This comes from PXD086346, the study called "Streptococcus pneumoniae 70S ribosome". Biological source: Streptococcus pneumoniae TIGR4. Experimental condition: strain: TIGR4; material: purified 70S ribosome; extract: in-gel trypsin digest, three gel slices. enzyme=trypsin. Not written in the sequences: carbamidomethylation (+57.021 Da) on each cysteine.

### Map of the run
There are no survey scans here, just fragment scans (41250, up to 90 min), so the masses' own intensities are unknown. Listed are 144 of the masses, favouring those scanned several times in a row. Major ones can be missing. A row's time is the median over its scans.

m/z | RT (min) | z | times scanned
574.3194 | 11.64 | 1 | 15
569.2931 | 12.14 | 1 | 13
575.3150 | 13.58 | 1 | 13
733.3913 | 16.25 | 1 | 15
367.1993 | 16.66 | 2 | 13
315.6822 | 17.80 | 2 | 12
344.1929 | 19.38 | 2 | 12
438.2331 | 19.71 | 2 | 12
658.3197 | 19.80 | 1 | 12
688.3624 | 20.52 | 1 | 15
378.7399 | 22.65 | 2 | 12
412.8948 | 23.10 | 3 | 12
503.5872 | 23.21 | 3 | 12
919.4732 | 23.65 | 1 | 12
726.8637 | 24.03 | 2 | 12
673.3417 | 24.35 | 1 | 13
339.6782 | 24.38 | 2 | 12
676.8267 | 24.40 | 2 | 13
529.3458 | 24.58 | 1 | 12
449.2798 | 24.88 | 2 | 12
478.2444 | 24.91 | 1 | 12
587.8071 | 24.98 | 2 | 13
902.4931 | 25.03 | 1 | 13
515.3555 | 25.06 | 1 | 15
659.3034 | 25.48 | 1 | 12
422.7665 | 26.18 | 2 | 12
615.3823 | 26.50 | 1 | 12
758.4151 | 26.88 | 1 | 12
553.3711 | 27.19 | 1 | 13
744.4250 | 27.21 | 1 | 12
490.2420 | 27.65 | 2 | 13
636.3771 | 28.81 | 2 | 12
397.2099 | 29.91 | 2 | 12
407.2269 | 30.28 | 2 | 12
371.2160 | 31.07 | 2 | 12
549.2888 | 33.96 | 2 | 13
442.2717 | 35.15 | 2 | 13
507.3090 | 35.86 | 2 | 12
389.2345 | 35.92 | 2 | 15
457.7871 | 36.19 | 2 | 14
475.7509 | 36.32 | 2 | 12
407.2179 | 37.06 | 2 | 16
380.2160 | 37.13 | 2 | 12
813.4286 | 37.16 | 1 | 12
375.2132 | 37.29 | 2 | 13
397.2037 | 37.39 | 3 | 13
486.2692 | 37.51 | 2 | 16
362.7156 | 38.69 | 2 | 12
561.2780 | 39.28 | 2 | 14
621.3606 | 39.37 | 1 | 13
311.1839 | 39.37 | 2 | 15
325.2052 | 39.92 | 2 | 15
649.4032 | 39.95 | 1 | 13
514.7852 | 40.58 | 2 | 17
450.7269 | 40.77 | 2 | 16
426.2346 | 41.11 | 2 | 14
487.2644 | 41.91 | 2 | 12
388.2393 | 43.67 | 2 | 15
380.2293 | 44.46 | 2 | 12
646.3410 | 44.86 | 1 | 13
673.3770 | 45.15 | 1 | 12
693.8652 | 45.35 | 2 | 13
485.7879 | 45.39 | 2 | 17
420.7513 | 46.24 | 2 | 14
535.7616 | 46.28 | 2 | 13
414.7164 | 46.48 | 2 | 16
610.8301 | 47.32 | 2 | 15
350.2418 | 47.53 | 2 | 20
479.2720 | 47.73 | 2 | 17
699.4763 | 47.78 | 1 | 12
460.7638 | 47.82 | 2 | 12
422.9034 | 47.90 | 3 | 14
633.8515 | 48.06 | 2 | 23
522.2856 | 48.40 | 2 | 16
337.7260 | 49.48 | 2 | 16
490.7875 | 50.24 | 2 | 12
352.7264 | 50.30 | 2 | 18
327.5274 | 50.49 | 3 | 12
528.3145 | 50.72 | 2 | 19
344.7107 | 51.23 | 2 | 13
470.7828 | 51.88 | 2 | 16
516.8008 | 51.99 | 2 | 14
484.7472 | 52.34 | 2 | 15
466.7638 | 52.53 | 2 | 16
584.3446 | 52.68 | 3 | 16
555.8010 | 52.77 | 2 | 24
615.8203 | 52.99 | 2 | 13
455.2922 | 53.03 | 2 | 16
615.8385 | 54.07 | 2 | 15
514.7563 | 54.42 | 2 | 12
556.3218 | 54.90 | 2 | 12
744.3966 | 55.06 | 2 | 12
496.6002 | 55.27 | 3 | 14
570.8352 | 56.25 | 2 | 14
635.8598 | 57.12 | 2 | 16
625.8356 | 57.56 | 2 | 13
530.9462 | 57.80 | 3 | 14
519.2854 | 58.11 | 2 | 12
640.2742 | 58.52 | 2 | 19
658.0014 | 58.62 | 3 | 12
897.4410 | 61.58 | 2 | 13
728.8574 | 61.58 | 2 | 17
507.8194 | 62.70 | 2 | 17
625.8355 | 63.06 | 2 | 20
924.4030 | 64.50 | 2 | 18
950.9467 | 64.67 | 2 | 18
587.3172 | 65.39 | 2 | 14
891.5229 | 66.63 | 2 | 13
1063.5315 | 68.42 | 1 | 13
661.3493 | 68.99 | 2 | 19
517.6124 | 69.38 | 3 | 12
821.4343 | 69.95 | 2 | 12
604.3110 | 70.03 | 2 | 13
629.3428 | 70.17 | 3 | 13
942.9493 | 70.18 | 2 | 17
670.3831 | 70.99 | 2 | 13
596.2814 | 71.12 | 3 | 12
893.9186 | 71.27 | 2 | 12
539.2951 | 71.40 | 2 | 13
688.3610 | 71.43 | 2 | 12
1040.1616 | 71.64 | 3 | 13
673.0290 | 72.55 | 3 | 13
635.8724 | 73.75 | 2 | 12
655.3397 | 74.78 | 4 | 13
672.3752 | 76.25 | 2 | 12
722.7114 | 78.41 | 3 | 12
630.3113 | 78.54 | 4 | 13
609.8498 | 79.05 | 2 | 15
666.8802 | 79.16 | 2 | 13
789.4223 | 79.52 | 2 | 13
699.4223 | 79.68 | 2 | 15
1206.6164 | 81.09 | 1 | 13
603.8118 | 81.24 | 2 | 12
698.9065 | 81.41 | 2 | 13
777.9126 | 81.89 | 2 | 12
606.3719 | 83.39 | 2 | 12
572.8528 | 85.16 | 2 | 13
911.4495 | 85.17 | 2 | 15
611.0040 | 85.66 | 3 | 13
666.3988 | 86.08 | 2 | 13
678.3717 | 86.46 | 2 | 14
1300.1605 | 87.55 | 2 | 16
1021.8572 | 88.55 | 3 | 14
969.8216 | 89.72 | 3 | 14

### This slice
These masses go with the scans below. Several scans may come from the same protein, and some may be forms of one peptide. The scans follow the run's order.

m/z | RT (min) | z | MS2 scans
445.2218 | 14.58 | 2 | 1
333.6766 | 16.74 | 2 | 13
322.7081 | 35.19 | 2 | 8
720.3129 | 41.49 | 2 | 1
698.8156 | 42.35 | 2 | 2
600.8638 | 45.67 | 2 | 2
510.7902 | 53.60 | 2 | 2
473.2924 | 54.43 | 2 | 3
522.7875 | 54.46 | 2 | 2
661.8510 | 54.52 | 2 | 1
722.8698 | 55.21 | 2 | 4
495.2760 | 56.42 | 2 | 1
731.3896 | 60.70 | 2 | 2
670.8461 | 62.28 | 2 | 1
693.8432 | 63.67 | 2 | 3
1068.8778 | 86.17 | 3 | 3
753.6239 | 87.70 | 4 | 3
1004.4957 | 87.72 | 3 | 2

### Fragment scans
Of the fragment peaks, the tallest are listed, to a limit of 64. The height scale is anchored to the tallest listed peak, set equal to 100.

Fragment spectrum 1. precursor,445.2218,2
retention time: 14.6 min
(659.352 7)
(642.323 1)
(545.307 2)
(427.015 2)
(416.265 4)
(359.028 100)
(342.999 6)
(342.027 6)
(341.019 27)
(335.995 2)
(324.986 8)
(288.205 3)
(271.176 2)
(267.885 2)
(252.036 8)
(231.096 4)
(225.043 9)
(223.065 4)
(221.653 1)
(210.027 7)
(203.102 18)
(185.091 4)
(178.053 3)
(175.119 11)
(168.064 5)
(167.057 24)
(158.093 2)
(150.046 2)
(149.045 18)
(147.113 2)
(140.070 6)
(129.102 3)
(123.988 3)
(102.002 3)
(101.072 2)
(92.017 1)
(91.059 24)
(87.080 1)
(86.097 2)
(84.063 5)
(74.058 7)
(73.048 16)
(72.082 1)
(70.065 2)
Peptide matches: {"TENEQLR": "99%"}
Source protein: Cell shape-determining protein MreC (mreC, Q8DMY2)
Labelled peaks: 203.102 a2, 175.119 y1, 659.352 y5, 416.265 y3, 231.096 b2, 288.205 y2, 101.072 imm Q, 158.093 y1-NH3, 271.176 y2-NH3, 545.307 y4, 86.097 imm L/I, 642.323 y5-NH3

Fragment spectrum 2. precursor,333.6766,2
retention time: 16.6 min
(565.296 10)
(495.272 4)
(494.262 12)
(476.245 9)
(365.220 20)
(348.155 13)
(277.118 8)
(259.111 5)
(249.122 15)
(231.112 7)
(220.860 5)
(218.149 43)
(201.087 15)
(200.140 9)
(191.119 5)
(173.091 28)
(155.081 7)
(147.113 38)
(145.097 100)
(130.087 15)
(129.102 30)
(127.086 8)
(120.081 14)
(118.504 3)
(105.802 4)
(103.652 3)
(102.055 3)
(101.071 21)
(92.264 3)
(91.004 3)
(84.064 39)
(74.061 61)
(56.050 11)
Peptide matches: no confident match

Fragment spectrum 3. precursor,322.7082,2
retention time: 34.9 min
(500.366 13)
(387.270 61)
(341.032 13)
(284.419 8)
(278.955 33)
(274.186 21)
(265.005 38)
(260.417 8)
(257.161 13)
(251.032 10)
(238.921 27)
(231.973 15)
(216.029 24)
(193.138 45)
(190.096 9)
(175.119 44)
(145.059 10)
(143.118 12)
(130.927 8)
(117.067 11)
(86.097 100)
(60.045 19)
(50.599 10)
Peptide matches: no confident match

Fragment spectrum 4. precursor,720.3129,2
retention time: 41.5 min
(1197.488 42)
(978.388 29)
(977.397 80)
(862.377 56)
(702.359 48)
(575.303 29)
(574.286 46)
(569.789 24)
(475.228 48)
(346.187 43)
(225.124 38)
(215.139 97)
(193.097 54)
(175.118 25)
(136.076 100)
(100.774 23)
Peptide matches: {"ELGYDCQVENGR": "99%"}
Source protein: THUMP domain-containing protein (SP_0373, A0A0H2UNG1)
Labelled peaks: 136.076 imm Y, 215.139 a2, 977.397 y8, 862.377 y7, 702.359 y6, 475.228 y4, 574.286 y5, 346.187 y3, 1197.488 y10, 225.124 b2-H2O, 175.118 y1

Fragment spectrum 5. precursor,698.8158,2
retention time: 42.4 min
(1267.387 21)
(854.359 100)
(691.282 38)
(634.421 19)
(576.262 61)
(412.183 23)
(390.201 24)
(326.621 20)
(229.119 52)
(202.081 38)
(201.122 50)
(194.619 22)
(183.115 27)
Peptide matches: {"LDSNIYDADNEK": "90%"}
Source protein: Transmembrane protein Vexp3 (vex3, A0A0H2UP51)
Labelled peaks: 854.359 y7, 576.262 y5, 229.119 b2, 201.122 a2, 202.081 internal-SN, 691.282 y6, 390.201 y3, 412.183 b4-H2O

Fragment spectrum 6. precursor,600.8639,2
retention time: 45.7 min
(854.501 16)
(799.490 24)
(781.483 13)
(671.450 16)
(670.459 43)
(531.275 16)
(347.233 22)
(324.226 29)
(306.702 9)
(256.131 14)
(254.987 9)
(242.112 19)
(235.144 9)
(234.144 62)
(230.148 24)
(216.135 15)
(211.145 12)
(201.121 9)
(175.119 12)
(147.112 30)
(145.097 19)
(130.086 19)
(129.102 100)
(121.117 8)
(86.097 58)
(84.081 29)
Peptide matches: {"ATTKEPLLISK": "70%", "ATTKEPLLLSK": "30%"}
The I/L forms fit the peaks equally well.
Source protein: Conserved domain protein (SP_0097, A0A0H2UMX9)
Labelled peaks, assuming the first: 129.102 y1-H2O, 234.144 y2, 86.097 imm L/I, 670.459 y6, 147.112 y1, 324.226 internal-PLL, 84.081 imm K-NH3, 230.148 internal-TK, 799.490 y7, 347.233 y3, 145.097 a2, 130.086 y1-NH3, 531.275 b5, 854.501 b8, 216.135 y2-H2O, 256.131 b3-H2O, 781.483 y7-H2O, 211.145 internal-PL, 201.121 internal-IS

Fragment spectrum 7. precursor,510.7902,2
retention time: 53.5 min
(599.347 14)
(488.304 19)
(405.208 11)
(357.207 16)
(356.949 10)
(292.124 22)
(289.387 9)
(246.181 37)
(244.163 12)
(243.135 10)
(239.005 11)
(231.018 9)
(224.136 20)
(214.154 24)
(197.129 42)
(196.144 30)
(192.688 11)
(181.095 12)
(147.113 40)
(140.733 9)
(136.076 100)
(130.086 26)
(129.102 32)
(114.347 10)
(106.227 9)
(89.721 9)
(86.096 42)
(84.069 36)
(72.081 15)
Peptide matches: {"QLYQLEVK": "65%", "QIYQLEVK": "30%"}
The I/L forms fit the peaks equally well.
Source protein: Cell shape-determining protein MreC (mreC, Q8DMY2)
Labelled peaks, assuming the first: 136.076 imm Y, 86.096 imm L/I, 147.113 y1, 246.181 y2, 129.102 y1-H2O, 130.086 y1-NH3, 214.154 a2, 224.136 b2-H2O, 488.304 y4, 357.207 y3-H2O, 72.081 imm V, 599.347 y5-NH3, 405.208 b3, 243.135 internal-LE

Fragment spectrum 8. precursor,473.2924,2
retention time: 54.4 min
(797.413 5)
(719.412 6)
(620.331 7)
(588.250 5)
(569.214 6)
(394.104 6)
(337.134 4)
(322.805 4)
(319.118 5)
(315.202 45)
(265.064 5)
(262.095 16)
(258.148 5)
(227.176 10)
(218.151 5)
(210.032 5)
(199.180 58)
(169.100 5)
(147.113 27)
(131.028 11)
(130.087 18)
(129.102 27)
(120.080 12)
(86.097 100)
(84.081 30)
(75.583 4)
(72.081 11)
Peptide matches: {"IIVGTFPAK": "99%"}
Source protein: THUMP domain-containing protein (SP_0373, A0A0H2UNG1)
Labelled peaks: 86.097 imm L/I, 199.180 a2, 315.202 y3, 84.081 imm K-NH3, 129.102 y1-H2O, 147.113 y1, 130.087 y1-NH3, 120.080 imm F, 72.081 imm V, 227.176 b2, 719.412 y7, 258.148 internal-VGT, 169.100 internal-PA, 218.151 y2

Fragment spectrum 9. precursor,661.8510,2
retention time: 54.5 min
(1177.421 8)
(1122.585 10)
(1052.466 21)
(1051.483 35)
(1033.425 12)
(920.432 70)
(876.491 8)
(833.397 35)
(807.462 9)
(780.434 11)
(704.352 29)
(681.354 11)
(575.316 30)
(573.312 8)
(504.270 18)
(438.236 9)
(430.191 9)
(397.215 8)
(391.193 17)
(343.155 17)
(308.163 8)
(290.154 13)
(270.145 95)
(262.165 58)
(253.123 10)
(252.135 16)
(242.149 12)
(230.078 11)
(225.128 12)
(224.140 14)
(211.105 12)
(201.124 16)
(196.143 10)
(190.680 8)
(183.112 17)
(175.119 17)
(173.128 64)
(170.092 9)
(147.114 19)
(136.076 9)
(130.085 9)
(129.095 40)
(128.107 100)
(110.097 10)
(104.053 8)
Peptide matches: {"SLNDLVDKYQK": "99%"}
Source protein: Uncharacterized protein (SP_2093, A0A0H2US03)
Labelled peaks: 173.128 a2, 147.114 y1, 183.112 b2-H2O, 201.124 b2, 780.434 y6, 681.354 y5, 1122.585 y9, 130.085 y1-NH3, 438.236 y3, 430.191 b4, 136.076 imm Y, 876.491 y7-NH3

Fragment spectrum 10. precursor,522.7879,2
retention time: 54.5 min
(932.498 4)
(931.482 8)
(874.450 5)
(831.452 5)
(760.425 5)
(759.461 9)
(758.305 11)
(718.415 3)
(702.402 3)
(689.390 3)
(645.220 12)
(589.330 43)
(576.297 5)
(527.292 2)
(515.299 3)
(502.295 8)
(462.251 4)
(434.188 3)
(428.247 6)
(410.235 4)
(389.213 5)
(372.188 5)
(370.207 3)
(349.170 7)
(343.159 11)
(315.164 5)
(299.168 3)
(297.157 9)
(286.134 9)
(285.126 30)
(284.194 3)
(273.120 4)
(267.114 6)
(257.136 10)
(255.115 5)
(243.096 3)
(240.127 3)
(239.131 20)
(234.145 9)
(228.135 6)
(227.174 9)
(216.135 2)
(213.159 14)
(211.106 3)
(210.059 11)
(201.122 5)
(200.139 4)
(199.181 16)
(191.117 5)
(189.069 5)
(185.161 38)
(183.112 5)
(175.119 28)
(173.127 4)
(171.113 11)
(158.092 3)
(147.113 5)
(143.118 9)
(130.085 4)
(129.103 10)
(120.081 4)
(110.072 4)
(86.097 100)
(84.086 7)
Peptide matches: {"LGDGISLVDR": "99%"}
Source protein: Cell shape-determining protein MreC (mreC, Q8DMY2)
Labelled peaks: 86.097 imm L/I, 589.330 y5, 175.119 y1, 343.159 b4, 171.113 b2, 143.118 a2, 502.295 y4, 931.482 y9, 315.164 a4, 874.450 y8, 372.188 y3-NH3, 389.213 y3, 273.120 y2-NH3, 702.402 y6, 158.092 y1-NH3

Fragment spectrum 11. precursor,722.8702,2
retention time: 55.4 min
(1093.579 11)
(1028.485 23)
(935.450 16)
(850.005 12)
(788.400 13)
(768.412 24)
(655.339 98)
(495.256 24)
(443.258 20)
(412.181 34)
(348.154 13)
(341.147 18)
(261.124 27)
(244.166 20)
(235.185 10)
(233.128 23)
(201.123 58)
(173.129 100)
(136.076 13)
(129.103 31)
Peptide matches: {"SLESPYIPDQAPK": "90%"}
Source protein: Conserved domain protein (SP_0097, A0A0H2UMX9)
Labelled peaks: 173.129 a2, 655.339 y6, 201.123 b2, 412.181 internal-PDQA, 129.103 y1-H2O, 261.124 internal-PY, 768.412 y7, 233.128 internal-PY-CO, 443.258 y4, 244.166 y2, 341.147 internal-PDQ, 136.076 imm Y, 348.154 internal-SPY

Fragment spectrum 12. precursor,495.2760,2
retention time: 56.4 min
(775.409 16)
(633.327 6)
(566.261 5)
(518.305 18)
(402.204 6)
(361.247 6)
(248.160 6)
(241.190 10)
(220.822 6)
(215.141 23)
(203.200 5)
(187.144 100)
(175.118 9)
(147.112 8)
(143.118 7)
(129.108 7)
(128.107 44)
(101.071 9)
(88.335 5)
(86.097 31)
Peptide matches: {"TLAADVIMR": "98%"}
Source protein: Cell shape-determining protein MreC (mreC, Q8DMY2)
Labelled peaks: 187.144 a2, 86.097 imm L/I, 215.141 b2, 518.305 y4, 775.409 y7, 175.118 y1, 633.327 y5

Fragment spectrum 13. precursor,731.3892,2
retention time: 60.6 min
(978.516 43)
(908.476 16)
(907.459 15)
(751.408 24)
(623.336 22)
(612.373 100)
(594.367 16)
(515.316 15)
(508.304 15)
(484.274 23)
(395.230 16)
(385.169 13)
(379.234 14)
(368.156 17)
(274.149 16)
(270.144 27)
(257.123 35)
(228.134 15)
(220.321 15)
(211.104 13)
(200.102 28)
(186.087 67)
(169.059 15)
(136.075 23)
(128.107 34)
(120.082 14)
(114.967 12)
Peptide matches: {"ANAQVAGVAGDITFK": "99%"}
Source protein: THUMP domain-containing protein (SP_0373, A0A0H2UNG1)
Labelled peaks: 186.087 b2, 978.516 y10, 257.123 b3, 200.102 internal-AQ, 751.408 y7, 623.336 y5, 368.156 b4-NH3, 395.230 y3, 169.059 b2-NH3, 228.134 internal-QV, 508.304 y4, 120.082 imm F

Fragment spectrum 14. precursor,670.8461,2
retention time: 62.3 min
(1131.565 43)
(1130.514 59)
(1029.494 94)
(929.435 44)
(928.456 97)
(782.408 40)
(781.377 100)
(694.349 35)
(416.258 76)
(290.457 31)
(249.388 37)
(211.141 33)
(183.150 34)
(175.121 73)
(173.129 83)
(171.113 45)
Peptide matches: {"LPTTFSYDQLR": "99%"}
Source protein: Peptidase, U32 family (SP_0801, A0A0H2UPD0)
Labelled peaks: 781.377 y6, 928.456 y7, 1029.494 y8, 416.258 y3, 175.121 y1, 694.349 y5, 183.150 a2, 211.141 b2

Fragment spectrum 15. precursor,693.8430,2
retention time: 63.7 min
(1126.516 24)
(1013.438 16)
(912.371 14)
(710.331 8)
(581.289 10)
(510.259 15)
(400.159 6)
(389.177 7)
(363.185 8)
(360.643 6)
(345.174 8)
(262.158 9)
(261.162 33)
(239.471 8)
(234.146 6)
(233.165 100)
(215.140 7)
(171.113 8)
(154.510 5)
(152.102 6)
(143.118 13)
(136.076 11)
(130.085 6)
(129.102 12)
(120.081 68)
Peptide matches: {"FILTSDEAFESK": "99%"}
Source protein: THUMP domain-containing protein (SP_0373, A0A0H2UNG1)
Labelled peaks: 233.165 a2, 120.081 imm F, 261.162 b2, 1126.516 y10, 1013.438 y9, 510.259 y4, 129.102 y1-H2O, 581.289 y5, 345.174 y3-H2O, 710.331 y6, 363.185 y3, 215.140 internal-LT, 234.146 y2, 130.085 y1-NH3

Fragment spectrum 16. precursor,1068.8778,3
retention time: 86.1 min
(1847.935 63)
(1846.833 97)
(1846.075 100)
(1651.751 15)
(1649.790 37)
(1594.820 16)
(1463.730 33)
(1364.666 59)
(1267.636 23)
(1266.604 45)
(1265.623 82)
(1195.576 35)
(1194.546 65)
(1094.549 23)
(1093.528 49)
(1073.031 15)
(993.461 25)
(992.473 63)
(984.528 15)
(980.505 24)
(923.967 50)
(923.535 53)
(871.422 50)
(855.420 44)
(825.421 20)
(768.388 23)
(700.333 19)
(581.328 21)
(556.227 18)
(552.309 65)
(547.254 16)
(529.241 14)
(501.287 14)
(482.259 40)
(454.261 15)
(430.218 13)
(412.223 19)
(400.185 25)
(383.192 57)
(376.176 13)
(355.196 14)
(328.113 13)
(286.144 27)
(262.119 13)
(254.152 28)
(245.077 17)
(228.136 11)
Peptide matches: {"VTTGGLGNFNVADIPVGEVVATTHSTDYLTR": "90%"}
Source protein: Cell shape-determining protein MreC (mreC, Q8DMY2)
Labelled peaks: 1265.623 y11, 1194.546 y10, 552.309 y4, 992.473 y8, 1364.666 y12, 383.192 internal-PVGE, 1093.528 y9, 855.420 y7, 482.259 internal-PVGEV, 1649.790 y15, 1463.730 y13, 768.388 y6, 581.328 internal-PVGEVV, 825.421 y15++, 1594.820 b17-H2O, 547.254 y9++, 1073.031 y20++, 376.176 y6-NH3++

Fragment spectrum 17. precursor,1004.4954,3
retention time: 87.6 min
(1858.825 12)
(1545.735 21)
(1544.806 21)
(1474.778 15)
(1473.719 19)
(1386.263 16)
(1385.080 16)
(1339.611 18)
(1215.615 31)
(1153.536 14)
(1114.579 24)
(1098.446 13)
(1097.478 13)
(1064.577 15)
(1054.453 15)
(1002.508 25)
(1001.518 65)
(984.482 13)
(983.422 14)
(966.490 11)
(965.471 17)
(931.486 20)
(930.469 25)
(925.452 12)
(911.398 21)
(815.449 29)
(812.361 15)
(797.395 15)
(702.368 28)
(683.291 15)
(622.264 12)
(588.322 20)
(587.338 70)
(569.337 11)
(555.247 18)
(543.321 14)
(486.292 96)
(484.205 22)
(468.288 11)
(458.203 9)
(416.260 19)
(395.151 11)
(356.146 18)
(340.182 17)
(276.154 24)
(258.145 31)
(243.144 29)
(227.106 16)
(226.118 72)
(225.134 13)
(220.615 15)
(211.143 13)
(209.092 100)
Peptide matches: {"NKPEEQAQEVADKAEETIADLDTPIEK": "99%"}
Source protein: Conserved domain protein (SP_0097, A0A0H2UMX9)
Labelled peaks: 486.292 y4, 226.118 b2-NH3, 587.338 y5, 1001.518 y9, 258.145 y2-H2O, 815.449 y7, 243.144 b2, 702.368 y6, 930.469 y8, 1114.579 y10, 276.154 y2, 484.205 internal-PEEQ, 1473.719 y13, 1339.611 b12, 356.146 internal-PEE, 1153.536 b10, 225.134 b2-H2O, 984.482 y9-NH3, 211.143 internal-PI, 925.452 b8, 569.337 y5-H2O, 468.288 y4-H2O

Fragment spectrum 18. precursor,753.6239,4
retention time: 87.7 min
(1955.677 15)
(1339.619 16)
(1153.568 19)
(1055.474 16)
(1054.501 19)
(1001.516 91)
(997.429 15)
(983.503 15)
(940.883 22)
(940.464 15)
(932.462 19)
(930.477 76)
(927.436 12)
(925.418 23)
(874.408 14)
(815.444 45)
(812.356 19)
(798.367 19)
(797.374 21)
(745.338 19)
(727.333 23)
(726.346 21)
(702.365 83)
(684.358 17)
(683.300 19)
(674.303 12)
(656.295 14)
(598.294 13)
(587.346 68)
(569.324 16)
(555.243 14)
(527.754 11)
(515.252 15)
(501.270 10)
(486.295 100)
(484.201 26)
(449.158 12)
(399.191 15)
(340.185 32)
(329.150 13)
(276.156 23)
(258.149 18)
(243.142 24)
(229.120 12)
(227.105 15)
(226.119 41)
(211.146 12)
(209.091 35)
Same neutral mass as scan 17, at another charge and at about the same time. Shared peaks include scan 17's b12, y2, y4, y5, y6, y7, y8 and y9.
Peptide matches: {"NKPEEQAQEVADKAEETIADLDTPIEK": "99%"}
Source protein: Conserved domain protein (SP_0097, A0A0H2UMX9)
Labelled peaks: 486.295 y4, 1001.516 y9, 702.365 y6, 930.477 y8, 587.346 y5, 815.444 y7, 226.119 b2-NH3, 209.091 internal-PE-H2O, 340.185 internal-PIE, 243.142 b2, 276.156 y2, 726.346 b6, 797.374 b7, 683.300 internal-PEEQAQ, 1153.568 b10, 1054.501 b9, 258.149 y2-H2O, 684.358 y6-H2O, 569.324 y5-H2O, 1339.619 b12, 983.503 y9-H2O, 227.105 internal-PE, 399.191 b7++, 555.243 internal-PEEQA, 598.294 b5, 229.120 internal-EV, 211.146 internal-PI, 527.754 b9++, 501.270 y9++

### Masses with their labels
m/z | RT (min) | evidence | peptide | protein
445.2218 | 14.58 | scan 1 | TENEQLR | mreC
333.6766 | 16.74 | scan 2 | unknown | -
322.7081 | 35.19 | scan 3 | unknown | -
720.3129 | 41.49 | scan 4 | ELGYDCQVENGR | THUMP domain-containing protein (A0A0H2UNG1)
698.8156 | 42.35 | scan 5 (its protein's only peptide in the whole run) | LDSNIYDADNEK | vex3 (rests on one peptide)
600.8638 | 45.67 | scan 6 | ATTKEPLLISK (I or L uncertain) | Conserved domain protein (A0A0H2UMX9)
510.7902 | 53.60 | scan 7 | QLYQLEVK (I or L uncertain) | mreC
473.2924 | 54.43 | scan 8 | IIVGTFPAK | THUMP domain-containing protein (A0A0H2UNG1)
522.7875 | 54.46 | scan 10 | LGDGISLVDR | mreC
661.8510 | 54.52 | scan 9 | SLNDLVDKYQK | Uncharacterized protein (A0A0H2US03)
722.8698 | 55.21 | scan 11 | SLESPYIPDQAPK | Conserved domain protein (A0A0H2UMX9)
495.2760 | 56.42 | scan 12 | TLAADVIMR | mreC
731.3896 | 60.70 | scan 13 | ANAQVAGVAGDITFK | THUMP domain-containing protein (A0A0H2UNG1)
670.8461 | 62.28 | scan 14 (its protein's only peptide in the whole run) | LPTTFSYDQLR | Peptidase, U32 family (A0A0H2UPD0) (rests on one peptide)
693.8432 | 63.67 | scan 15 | FILTSDEAFESK | THUMP domain-containing protein (A0A0H2UNG1)
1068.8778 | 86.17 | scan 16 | VTTGGLGNFNVADIPVGEVVATTHSTDYLTR | mreC
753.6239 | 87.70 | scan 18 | NKPEEQAQEVADKAEETIADLDTPIEK | Conserved domain protein (A0A0H2UMX9)
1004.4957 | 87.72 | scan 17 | NKPEEQAQEVADKAEETIADLDTPIEK | Conserved domain protein (A0A0H2UMX9)

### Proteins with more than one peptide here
- Scans 1, 7, 10, 12 and 16: 5 peptides of Cell shape-determining protein MreC (mreC, Q8DMY2). These scans cover residues 36-45, 77-84, 93-99, 113-121 and 220-250 of its 272 residues.
- Scans 4, 8, 13 and 15: 4 peptides of THUMP domain-containing protein (SP_0373, A0A0H2UNG1). These scans cover residues 25-36, 61-69, 274-288 and 340-351 of its 385 residues.
- Scans 6, 11, 17 and 18: 3 peptides of Conserved domain protein (SP_0097, A0A0H2UMX9). These scans cover residues 18-44 and 116-139 of its 354 residues.